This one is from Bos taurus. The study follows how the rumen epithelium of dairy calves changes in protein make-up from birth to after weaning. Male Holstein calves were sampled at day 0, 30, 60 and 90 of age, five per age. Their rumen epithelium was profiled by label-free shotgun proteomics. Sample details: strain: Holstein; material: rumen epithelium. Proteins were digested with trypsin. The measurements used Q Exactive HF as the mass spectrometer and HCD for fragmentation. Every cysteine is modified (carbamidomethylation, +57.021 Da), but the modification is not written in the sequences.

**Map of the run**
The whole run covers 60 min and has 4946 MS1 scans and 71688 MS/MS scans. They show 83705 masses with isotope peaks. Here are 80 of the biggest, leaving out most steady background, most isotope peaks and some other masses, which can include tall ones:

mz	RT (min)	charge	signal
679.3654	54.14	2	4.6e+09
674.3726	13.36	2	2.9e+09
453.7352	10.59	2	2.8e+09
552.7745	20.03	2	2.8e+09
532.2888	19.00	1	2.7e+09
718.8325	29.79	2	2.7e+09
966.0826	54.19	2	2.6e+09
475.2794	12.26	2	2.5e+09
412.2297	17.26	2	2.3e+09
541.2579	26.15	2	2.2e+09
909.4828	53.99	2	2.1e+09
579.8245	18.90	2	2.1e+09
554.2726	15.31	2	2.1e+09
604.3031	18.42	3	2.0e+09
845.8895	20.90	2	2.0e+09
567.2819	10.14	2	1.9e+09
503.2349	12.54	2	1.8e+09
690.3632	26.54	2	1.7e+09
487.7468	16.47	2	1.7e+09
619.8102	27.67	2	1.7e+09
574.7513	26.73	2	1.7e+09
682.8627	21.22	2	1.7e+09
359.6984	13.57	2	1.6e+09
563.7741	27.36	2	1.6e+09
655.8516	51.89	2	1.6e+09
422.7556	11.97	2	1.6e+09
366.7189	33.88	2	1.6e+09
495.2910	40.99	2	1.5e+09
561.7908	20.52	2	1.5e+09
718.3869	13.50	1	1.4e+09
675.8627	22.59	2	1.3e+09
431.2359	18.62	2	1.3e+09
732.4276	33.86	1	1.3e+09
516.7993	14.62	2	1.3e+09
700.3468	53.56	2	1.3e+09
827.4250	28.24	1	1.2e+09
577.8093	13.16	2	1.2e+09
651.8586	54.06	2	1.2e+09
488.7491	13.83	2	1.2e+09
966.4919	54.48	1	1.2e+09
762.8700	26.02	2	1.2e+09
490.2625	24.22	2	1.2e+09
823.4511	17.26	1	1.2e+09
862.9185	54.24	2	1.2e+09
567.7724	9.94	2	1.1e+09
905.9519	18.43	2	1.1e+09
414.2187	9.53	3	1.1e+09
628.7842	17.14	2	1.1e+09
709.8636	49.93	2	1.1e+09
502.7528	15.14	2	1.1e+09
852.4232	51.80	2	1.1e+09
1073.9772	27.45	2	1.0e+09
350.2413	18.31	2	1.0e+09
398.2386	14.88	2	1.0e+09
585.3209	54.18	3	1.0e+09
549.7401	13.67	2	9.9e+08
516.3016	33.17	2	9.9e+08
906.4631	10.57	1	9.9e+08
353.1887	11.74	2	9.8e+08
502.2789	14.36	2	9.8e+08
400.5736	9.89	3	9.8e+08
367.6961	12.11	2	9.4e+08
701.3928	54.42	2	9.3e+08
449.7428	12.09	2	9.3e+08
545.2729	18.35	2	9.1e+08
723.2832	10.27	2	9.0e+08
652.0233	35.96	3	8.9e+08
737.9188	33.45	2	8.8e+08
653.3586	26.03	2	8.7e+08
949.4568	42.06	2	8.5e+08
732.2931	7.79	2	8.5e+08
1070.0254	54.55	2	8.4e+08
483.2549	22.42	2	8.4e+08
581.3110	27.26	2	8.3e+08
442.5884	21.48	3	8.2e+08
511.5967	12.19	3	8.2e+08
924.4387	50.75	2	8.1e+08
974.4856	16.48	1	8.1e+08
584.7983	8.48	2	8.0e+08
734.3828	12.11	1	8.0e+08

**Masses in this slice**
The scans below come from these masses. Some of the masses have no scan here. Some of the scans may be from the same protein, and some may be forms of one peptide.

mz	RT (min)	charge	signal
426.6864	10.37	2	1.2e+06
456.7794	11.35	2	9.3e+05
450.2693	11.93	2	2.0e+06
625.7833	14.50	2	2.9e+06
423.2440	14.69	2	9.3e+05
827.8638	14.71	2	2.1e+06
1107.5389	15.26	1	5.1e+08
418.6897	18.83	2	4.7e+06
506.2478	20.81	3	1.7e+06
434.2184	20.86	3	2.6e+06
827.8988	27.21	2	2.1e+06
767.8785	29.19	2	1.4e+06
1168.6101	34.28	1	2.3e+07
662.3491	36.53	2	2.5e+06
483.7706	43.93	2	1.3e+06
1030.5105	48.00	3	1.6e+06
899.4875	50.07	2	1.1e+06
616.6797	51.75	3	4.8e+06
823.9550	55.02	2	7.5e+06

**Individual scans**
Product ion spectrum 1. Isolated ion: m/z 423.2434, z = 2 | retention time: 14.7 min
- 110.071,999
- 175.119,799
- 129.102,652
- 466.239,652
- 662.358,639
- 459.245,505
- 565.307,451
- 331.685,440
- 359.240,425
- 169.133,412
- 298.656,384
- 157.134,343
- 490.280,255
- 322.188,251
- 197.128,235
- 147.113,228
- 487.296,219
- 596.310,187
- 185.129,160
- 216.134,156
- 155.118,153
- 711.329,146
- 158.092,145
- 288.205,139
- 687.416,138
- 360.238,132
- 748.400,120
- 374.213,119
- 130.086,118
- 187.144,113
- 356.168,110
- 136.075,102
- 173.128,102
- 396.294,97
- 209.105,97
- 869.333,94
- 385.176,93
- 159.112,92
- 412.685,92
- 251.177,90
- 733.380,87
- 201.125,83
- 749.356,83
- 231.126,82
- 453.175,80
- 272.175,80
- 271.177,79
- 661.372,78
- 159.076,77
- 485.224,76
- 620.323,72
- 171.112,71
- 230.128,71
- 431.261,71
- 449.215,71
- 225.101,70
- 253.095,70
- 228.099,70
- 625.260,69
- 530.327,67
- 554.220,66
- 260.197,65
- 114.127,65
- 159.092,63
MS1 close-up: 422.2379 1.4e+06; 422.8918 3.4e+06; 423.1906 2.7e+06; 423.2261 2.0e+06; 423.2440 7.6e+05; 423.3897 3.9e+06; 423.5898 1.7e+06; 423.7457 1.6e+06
First choice: not identified

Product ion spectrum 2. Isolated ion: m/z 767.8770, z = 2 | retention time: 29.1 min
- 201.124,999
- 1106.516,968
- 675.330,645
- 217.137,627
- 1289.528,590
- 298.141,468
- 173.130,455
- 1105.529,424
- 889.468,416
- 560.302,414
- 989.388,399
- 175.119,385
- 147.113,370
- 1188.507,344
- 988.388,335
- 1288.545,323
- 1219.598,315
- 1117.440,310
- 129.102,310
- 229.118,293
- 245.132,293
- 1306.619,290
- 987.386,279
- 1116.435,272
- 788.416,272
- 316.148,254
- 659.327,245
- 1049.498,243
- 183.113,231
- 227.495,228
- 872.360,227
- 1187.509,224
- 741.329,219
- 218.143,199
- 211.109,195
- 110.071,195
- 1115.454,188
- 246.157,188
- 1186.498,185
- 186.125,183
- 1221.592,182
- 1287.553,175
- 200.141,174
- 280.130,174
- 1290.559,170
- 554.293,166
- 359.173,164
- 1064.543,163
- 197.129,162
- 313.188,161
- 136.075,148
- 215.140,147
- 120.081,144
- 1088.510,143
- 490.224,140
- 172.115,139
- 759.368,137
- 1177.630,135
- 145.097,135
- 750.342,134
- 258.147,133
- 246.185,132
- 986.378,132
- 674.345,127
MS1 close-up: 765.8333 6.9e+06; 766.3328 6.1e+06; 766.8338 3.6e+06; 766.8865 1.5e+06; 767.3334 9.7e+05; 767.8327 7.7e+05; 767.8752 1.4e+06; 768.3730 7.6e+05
First choice: EVSLGCTLN(deam)GQEVK
Certainty: confident, 99%
Fragment annotation:
201.12 → a(2)
1106.52 → y(10)
675.33 → y(6)
298.14 → b(3)-H2O
889.47 → y(8)
560.30 → y(5)
147.11 → y(1)
1219.60 → y(11)
129.10 → y(1)-H2O
229.12 → b(2)
1306.62 → y(12)
788.42 → y(7)
316.15 → b(3)
1049.50 → y(9)
211.11 → b(2)-H2O
1088.51 → y(10)-H2O
759.37 → parent-NH3(2+)
258.15 → SLG internal
246.19 → y(2)

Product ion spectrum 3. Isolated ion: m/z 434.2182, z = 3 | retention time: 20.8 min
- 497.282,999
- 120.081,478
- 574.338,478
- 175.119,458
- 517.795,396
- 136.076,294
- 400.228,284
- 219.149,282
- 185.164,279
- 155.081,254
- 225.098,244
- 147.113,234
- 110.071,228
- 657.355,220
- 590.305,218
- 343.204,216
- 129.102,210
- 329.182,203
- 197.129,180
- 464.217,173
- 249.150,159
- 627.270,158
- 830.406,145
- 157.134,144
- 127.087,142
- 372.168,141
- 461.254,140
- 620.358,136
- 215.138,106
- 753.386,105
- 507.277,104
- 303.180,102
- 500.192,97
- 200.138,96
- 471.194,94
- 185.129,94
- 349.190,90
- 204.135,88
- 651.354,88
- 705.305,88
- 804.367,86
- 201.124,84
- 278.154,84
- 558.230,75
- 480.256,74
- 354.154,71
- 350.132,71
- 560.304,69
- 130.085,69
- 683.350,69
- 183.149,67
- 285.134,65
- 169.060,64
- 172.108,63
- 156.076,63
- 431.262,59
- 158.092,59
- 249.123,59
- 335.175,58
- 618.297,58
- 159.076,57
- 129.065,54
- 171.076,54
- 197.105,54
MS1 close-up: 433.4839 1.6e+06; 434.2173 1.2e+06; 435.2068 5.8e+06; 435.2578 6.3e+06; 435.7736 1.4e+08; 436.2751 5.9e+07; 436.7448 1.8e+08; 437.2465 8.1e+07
First choice: VFSHFADPGPAR
Certainty: confident, 99%
Fragment annotation:
497.28 → y(5)
120.08 → immonium F
175.12 → y(1)
400.23 → y(4)
219.15 → a(2)
110.07 → immonium H
590.31 → a(5)
343.20 → y(3)
249.15 → y(5)(2+)
830.41 → y(8)
372.17 → FSH internal
471.19 → HFAD internal
804.37 → b(7)
480.26 → y(5)-NH3
354.15 → FSH-H2O internal
683.35 → y(7)
172.11 → y(3)(2+)
158.09 → y(1)-NH3
618.30 → b(5)

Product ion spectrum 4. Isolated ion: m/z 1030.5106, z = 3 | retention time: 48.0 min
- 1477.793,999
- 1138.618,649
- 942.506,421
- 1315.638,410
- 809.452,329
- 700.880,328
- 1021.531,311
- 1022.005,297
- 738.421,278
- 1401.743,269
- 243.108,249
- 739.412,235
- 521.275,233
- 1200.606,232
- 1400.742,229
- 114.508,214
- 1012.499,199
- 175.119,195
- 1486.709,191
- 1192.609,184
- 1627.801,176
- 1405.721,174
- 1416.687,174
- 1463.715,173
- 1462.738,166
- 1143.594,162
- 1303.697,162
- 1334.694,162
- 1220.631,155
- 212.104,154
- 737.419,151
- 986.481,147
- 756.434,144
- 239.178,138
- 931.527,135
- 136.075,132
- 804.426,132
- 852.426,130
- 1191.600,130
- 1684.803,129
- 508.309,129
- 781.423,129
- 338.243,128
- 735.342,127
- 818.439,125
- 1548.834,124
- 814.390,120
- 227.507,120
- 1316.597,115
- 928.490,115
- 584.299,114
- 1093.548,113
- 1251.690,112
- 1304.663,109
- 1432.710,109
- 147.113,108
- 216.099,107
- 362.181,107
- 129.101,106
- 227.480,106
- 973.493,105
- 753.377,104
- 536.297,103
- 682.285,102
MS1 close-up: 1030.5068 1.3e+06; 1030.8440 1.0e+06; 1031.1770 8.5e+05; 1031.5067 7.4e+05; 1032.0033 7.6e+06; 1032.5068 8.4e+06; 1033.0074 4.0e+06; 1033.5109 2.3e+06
First choice: LKHEGPGVLSMANAGPNTN(deam)GSQFFICTIK
Certainty: confident, 98%
Fragment annotation:
1315.64 → y(11)
243.11 → NAG internal
521.28 → y(4)
1200.61 → y(10)
1627.80 → y(14)
1405.72 → b(14)
1416.69 → y(12)
1463.72 → b(28)-NH3(2+)
1462.74 → b(15)
1143.59 → y(9)
1334.69 → b(13)
1220.63 → b(12)
212.10 → GPG internal
931.53 → b(9)
1684.80 → y(15)
781.42 → y(6)
818.44 → b(8)
814.39 → y(14)(2+)
928.49 → y(7)
147.11 → y(1)
129.10 → y(1)-H2O

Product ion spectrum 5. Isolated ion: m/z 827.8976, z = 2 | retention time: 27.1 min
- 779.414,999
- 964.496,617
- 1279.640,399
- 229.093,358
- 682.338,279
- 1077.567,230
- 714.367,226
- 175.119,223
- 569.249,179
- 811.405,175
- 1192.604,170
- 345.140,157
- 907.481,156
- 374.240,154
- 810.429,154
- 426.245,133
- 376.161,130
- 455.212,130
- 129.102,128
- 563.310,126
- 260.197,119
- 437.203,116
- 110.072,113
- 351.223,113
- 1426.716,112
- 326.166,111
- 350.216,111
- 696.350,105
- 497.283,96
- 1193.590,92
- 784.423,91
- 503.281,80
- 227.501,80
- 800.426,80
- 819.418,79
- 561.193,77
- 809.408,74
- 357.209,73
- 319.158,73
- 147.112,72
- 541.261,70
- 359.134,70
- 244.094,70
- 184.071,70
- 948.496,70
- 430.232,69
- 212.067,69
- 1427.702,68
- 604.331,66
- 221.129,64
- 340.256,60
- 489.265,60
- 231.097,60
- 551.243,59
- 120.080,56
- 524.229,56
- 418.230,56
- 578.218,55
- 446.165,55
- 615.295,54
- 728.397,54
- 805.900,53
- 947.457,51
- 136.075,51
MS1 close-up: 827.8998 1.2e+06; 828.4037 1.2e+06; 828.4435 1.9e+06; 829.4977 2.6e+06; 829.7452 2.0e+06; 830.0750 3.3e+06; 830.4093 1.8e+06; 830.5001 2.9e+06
First choice: NNFSDLGQPANAGPPR
Certainty: confident, 99%
Fragment annotation:
779.41 → y(8)
964.50 → y(10)
1279.64 → y(13)
229.09 → b(2)
175.12 → y(1)
1192.60 → y(12)
907.48 → y(9)
426.25 → y(4)
376.16 → b(3)
1426.72 → y(14)
497.28 → y(5)
561.19 → b(5)-NH3
359.13 → b(3)-NH3
212.07 → b(2)-NH3
120.08 → immonium F
578.22 → b(5)
446.17 → b(4)-NH3

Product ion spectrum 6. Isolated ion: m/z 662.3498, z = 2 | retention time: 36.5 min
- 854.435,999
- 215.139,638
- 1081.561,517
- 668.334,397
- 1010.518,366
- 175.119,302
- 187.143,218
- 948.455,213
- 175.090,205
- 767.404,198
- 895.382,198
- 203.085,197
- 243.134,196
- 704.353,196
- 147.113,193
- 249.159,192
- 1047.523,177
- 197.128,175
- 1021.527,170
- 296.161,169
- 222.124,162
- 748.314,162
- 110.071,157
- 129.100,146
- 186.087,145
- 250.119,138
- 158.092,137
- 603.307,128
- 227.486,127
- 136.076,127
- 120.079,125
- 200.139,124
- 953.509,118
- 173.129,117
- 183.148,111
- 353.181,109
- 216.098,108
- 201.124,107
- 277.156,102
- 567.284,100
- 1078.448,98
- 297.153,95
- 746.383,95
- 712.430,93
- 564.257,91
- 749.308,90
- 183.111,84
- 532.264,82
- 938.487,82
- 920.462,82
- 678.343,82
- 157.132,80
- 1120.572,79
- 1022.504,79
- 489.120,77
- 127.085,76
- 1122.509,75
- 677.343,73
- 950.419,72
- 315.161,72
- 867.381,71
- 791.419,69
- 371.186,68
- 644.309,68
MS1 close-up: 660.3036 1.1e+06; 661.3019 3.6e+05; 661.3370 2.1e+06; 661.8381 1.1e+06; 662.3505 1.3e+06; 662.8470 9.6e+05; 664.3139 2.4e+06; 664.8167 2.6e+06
First choice: EIAGVSVTSFSAR
Certainty: confident, 99%
Fragment annotation:
854.44 → y(8)
215.14 → a(2)
1081.56 → y(11)
668.33 → y(6)
1010.52 → y(10)
175.12 → y(1)
767.40 → y(7)
243.13 → b(2)
296.16 → b(3)-H2O
158.09 → y(1)-NH3
120.08 → immonium F
953.51 → y(9)
173.13 → VT-CO internal
353.18 → b(4)-H2O
201.12 → VT internal
567.28 → y(5)
183.11 → VT-H2O internal
371.19 → b(4)

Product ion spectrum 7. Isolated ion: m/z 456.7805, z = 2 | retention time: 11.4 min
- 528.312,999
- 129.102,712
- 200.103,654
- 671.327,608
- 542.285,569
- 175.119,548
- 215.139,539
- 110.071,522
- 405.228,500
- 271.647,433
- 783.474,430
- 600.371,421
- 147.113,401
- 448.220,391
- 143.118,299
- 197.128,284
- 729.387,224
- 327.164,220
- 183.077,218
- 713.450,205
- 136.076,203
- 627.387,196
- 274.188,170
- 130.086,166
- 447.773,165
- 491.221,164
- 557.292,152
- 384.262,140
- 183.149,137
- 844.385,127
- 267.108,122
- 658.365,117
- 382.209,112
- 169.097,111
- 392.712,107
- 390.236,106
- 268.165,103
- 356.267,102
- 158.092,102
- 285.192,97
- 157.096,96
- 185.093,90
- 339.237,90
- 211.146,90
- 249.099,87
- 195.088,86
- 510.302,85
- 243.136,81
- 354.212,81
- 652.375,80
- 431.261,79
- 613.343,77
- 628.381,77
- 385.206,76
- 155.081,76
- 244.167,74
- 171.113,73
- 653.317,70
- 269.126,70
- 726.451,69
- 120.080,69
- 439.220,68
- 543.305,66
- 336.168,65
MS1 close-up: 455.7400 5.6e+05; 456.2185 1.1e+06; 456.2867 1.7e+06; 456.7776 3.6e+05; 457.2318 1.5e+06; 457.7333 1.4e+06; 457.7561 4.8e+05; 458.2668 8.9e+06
First choice: AQLPLKDK
Certainty: confident, 98%
Fragment annotation:
129.10 → y(1)-H2O
200.10 → b(2)
600.37 → y(5)
147.11 → y(1)
183.08 → b(2)-NH3
713.45 → y(6)
130.09 → y(1)-NH3
447.77 → parent-H2O(2+)
390.24 → y(3)
285.19 → a(3)

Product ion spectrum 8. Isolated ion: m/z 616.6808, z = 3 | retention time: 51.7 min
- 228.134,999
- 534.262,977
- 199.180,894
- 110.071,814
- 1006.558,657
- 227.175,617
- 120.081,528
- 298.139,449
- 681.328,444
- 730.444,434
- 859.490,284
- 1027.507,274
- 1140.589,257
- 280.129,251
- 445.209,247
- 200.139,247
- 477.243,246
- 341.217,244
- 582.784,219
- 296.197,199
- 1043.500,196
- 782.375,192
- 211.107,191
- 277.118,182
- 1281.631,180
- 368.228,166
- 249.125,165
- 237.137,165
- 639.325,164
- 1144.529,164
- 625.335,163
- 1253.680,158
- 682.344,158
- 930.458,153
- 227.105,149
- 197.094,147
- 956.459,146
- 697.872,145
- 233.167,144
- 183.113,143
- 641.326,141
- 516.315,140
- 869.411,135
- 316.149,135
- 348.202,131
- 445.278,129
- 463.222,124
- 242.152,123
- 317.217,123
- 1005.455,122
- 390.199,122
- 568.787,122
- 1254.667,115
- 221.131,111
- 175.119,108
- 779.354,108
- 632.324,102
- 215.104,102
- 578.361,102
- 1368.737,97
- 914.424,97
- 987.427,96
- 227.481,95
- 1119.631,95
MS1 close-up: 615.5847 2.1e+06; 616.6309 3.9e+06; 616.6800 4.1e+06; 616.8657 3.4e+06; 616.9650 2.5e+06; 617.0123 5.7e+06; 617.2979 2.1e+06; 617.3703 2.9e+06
First choice: INIILSETDRDPLHVI
Certainty: fairly confident, 90%
Fragment annotation:
228.13 → b(2)
110.07 → immonium H
200.14 → a(2)
341.22 → b(3)
211.11 → b(2)-NH3
1281.63 → y(11)
368.23 → y(3)
697.87 → y(12)(2+)
641.33 → y(11)(2+)
348.20 → PLH internal
632.32 → y(11)-H2O(2+)
578.36 → y(5)
Probably mixed in: ILFEITAGALGK, charge 2, m/z 616.87; its peaks: b(2) 227.18, y(3) 317.22, y(5) 445.28, y(6) 516.32, y(8) 730.44, y(9) 859.49, y(10) 1006.56, y(11) 1119.63

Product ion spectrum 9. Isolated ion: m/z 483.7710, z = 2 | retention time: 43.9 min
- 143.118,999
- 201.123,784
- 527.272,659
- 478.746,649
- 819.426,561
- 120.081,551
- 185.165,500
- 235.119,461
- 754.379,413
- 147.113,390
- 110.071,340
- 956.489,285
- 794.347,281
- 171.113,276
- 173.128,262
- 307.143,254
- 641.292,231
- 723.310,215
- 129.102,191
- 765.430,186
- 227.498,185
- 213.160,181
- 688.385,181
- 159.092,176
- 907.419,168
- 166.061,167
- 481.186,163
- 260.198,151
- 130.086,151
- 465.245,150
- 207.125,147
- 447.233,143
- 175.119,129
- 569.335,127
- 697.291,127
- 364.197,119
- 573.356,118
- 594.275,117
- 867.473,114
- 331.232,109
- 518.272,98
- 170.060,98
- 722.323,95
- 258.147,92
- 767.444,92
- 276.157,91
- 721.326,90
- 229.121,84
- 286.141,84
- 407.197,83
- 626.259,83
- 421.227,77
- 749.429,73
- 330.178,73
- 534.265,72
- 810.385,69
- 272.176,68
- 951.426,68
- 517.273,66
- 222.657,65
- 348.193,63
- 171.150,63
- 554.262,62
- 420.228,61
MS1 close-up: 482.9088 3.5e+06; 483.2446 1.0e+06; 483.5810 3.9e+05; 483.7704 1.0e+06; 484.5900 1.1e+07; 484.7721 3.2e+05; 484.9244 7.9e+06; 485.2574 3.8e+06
First choice: VLLSFMEK
Certainty: confident, 99%
Fragment annotation:
120.08 → immonium F
185.17 → a(2)
754.38 → y(6)
147.11 → y(1)
641.29 → y(5)
129.10 → y(1)-H2O
213.16 → b(2)
130.09 → y(1)-NH3
867.47 → y(7)
258.15 → y(2)-H2O
276.16 → y(2)
407.20 → y(3)
348.19 → LSF internal
554.26 → y(4)
Probably mixed in: AVDIPHMDIEALK, charge 3, m/z 484.59; its peaks: b(2) 171.11, y(2) 260.20, b(3) 286.14, y(3) 331.23, y(5) 573.36, y(6) 688.39, y(7) 819.43, y(8) 956.49

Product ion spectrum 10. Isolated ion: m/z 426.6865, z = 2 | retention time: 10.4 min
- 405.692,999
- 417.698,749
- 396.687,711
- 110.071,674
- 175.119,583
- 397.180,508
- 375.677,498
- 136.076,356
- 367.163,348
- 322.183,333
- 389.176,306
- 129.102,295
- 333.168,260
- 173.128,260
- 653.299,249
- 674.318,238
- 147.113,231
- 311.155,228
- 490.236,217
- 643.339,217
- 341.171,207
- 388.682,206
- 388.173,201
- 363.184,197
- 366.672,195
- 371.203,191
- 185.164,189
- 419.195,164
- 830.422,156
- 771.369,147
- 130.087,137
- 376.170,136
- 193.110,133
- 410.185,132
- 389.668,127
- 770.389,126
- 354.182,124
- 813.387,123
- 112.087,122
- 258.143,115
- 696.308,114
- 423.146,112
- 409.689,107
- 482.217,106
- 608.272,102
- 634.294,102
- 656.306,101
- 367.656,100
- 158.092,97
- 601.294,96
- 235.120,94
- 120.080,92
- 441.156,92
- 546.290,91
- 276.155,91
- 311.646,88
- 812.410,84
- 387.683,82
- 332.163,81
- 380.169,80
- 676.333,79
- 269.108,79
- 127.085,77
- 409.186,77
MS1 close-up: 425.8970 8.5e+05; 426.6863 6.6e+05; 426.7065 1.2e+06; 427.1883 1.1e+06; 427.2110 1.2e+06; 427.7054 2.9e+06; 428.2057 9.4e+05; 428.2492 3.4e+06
First choice: GPNM(ox)DFR
Certainty: fairly confident, 90%
Fragment annotation:
175.12 → y(1)
322.18 → y(2)
389.18 → y(6)-H2O(2+)
389.67 → y(6)-NH3(2+)
112.09 → immonium R-NH3
634.29 → y(5)-CH4SO
158.09 → y(1)-NH3
120.08 → immonium F
127.09 → a(2)

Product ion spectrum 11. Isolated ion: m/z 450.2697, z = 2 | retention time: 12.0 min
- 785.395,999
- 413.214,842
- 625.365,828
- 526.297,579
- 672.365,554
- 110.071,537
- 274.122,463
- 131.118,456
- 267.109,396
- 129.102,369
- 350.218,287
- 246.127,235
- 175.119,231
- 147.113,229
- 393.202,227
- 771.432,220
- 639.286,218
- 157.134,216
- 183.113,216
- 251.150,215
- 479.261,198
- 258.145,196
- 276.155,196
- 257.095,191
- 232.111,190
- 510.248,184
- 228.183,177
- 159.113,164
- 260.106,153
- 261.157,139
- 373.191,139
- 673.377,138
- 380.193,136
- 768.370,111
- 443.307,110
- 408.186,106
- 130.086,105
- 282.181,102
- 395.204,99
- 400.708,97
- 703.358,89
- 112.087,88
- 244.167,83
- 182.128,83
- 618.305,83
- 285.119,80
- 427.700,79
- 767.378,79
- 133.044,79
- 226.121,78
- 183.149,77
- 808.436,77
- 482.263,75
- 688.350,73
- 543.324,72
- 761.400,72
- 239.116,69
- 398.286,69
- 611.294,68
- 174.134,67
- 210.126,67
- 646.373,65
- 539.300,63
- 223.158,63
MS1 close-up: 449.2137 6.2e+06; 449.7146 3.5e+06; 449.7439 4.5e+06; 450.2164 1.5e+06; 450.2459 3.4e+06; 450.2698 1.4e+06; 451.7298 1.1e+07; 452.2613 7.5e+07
First choice: KVSLEAPR
Certainty: fairly confident, 90%
Fragment annotation:
672.37 → y(6)
175.12 → y(1)
771.43 → y(7)
112.09 → immonium R-NH3
Probably mixed in: LCVLHEK, charge 2, m/z 449.74; its peaks: y(1) 147.11, b(2) 274.12, y(2) 276.16, b(3) 373.19, y(3) 413.21, y(4) 526.30, y(5) 625.37, y(6) 785.40

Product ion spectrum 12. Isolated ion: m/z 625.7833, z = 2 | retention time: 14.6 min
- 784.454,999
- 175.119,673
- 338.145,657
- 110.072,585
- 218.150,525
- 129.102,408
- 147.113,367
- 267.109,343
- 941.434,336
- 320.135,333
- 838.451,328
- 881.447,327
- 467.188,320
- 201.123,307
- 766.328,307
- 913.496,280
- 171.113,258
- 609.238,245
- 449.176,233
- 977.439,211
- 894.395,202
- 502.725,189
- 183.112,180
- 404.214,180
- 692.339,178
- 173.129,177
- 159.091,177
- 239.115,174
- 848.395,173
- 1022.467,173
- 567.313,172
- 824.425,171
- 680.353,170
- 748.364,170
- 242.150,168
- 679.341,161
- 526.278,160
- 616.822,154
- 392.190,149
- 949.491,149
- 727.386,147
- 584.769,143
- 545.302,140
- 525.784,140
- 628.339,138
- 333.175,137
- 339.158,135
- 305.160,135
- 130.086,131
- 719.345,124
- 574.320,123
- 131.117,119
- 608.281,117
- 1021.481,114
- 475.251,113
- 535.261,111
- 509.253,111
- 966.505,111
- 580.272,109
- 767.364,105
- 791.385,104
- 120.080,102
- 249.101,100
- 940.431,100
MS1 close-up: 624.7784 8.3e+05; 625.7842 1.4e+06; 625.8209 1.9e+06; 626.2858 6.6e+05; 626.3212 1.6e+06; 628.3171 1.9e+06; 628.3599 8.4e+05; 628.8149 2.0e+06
First choice: unknown
Seems to contain ions of: EAHEPLAVADAK, charge 2, m/z 625.82; its peaks: y(1) 147.11, y(2) 218.15, y(3) 333.18, b(3) 338.15, y(4) 404.21, b(4) 467.19, y(6) 574.32, b(7) 748.36, y(8) 784.45, y(9) 913.50

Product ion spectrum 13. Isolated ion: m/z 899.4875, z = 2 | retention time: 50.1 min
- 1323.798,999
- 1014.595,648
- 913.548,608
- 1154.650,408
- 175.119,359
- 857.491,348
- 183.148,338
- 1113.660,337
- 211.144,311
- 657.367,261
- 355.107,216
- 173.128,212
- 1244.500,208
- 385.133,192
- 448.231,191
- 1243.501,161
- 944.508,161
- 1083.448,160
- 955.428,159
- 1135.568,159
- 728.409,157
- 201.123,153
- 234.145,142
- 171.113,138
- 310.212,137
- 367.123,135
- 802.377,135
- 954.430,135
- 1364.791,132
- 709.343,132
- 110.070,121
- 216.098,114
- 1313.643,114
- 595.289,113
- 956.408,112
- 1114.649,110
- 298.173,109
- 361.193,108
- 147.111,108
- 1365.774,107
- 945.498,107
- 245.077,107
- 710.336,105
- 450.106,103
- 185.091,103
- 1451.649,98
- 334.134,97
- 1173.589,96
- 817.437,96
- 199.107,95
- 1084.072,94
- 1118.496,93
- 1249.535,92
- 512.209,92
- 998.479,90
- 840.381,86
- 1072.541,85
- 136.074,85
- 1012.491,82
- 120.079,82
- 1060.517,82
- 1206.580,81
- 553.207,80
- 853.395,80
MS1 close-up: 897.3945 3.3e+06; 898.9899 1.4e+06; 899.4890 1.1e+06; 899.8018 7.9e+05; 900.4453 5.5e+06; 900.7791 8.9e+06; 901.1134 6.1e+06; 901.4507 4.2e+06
First choice: EDASAPLVTPSLLQTVR via the M+1 peak
Certainty: fairly confident, 90%
Fragment annotation:
1323.80 → y(12)
1014.60 → y(9)
913.55 → y(8)
175.12 → y(1)
1113.66 → y(10)
385.13 → b(4)-H2O
310.21 → PLV internal
245.08 → b(2)

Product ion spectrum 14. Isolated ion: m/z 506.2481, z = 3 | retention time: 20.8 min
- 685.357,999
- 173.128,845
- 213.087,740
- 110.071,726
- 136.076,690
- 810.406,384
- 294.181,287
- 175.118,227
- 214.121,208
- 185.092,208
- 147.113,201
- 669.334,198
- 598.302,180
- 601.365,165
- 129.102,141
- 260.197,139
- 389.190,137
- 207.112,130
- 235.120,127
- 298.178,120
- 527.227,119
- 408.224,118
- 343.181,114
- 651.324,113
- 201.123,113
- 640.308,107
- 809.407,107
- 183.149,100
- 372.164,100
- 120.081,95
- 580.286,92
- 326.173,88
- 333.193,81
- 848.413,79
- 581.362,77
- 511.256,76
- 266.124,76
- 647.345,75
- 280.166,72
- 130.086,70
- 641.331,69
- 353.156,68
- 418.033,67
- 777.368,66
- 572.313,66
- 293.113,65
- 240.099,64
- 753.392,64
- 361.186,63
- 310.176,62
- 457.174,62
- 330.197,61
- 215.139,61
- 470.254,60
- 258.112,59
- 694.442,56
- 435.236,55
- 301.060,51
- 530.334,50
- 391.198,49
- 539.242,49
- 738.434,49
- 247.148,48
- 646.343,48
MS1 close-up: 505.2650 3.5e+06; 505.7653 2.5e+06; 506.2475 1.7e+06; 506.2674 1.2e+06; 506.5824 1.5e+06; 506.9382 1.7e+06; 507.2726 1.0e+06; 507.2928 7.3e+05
First choice: HPISYAYSGAHWK
Certainty: confident, 99%
Fragment annotation:
110.07 → immonium H
136.08 → immonium Y
147.11 → y(1)
669.33 → b(6)
598.30 → b(5)
129.10 → y(1)-H2O
235.12 → b(2)
298.18 → PIS internal
343.18 → y(6)(2+)
651.32 → b(6)-H2O
580.29 → b(5)-H2O
333.19 → y(2)
848.41 → y(7)
266.12 → GAH internal
280.17 → PIS-H2O internal
130.09 → y(1)-NH3
353.16 → SGAH internal
330.20 → b(3)-H2O
470.25 → y(3)
435.24 → b(4)

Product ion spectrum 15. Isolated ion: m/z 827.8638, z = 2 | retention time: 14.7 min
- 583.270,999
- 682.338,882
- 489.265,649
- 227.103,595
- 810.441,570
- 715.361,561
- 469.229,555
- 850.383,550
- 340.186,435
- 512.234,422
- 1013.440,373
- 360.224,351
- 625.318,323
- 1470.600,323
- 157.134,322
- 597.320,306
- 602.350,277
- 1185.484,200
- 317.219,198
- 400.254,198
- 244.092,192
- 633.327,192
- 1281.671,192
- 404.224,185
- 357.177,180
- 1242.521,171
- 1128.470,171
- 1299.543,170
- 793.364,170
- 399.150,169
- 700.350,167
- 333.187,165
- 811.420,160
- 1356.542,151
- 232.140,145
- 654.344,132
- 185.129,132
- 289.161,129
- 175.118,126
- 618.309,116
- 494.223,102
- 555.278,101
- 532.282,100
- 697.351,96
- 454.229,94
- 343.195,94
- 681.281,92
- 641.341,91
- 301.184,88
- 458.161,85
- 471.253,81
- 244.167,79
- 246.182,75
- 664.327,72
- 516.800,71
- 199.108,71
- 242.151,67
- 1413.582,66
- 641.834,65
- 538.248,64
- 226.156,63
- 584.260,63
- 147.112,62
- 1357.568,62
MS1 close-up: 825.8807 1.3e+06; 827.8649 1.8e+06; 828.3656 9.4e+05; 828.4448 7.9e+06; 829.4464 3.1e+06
First choice: ALGGGGGGDYGCTQATGR
Certainty: confident, 99%
Fragment annotation:
850.38 → y(8)
1013.44 → y(9)
1470.60 → y(16)
157.13 → a(2)
1185.48 → y(11)
633.33 → y(6)
404.22 → y(4)
1242.52 → y(12)
1128.47 → y(10)
1299.54 → y(13)
793.36 → y(7)
333.19 → y(3)
1356.54 → y(14)
232.14 → y(2)
185.13 → b(2)
175.12 → y(1)
532.28 → y(5)
242.15 → b(3)
1413.58 → y(15)

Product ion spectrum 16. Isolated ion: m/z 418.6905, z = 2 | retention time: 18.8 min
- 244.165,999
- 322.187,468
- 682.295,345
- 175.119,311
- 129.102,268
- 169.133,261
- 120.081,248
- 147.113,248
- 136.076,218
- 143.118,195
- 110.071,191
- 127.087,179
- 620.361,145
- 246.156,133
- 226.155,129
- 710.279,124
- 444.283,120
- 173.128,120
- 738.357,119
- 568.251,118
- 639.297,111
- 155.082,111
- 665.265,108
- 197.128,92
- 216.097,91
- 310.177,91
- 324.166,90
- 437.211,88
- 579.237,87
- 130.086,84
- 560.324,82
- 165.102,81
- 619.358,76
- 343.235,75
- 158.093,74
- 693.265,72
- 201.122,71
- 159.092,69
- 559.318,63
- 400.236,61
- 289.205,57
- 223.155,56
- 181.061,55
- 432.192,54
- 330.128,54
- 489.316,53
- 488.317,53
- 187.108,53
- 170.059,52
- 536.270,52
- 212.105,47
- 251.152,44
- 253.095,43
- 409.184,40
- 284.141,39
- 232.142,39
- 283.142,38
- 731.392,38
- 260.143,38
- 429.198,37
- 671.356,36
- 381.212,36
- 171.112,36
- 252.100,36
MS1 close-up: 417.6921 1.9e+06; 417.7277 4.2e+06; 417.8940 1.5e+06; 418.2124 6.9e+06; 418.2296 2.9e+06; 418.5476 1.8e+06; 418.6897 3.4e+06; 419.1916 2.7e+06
First choice: GPNMDFR
Certainty: confident, 99%
Fragment annotation:
322.19 → y(2)
682.30 → y(5)
175.12 → y(1)
120.08 → immonium F
127.09 → a(2)
568.25 → y(4)
155.08 → b(2)
665.27 → y(5)-NH3
437.21 → y(3)
158.09 → y(1)-NH3
252.10 → b(3)-NH3
Probably mixed in: MKGDYDVTVPK, charge 3, m/z 418.21; its peaks: y(1) 147.11, y(2) 244.17, b(2) 260.14, y(3) 343.24, b(4) 432.19, y(4) 444.28, b(6) 710.28

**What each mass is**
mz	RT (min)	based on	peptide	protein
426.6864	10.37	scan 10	GPNM(ox)DFR	EIF4H
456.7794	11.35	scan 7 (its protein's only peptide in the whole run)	AQLPLKDK	DCAKD (rests on one peptide)
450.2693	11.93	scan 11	KVSLEAPR	C23H6orf132
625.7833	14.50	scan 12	unknown	-
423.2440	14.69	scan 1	unknown	-
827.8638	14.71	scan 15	ALGGGGGGDYGCTQATGR	C23H6orf132
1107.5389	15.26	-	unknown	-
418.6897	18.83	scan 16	GPNMDFR	EIF4H
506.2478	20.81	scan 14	HPISYAYSGAHWK	C23H6orf132
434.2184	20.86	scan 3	VFSHFADPGPAR	C23H6orf132
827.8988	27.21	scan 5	NNFSDLGQPANAGPPR	C23H6orf132
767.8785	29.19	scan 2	EVSLGCTLN(deam)GQEVK	SNTB2
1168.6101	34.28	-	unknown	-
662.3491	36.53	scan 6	EIAGVSVTSFSAR	NIF3L1
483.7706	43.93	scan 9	VLLSFMEK	RIC8A
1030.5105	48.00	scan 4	LKHEGPGVLSMANAGPNTN(deam)GSQFFICTIK	PPIF
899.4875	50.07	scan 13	EDASAPLVTPSLLQTVR via the M+1 peak	NHSL3
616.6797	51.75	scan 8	INIILSETDRDPLHVI	NIF3L1
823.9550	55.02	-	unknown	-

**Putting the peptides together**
- Scans 3, 5, 11, 14 and 15: 5 peptides of Chromosome 23 C6orf132 homolog (C23H6orf132, A0A3Q1LLX1). These scans cover residues 1113-1140, 1219-1226, 1233-1250 and 1273-1285 of its 1288 residues.
- Scans 6 and 8: 2 peptides of NIF3-like protein 1 (NIF3L1, Q05B89). These scans cover residues 188-200 and 362-377 of its 377 residues.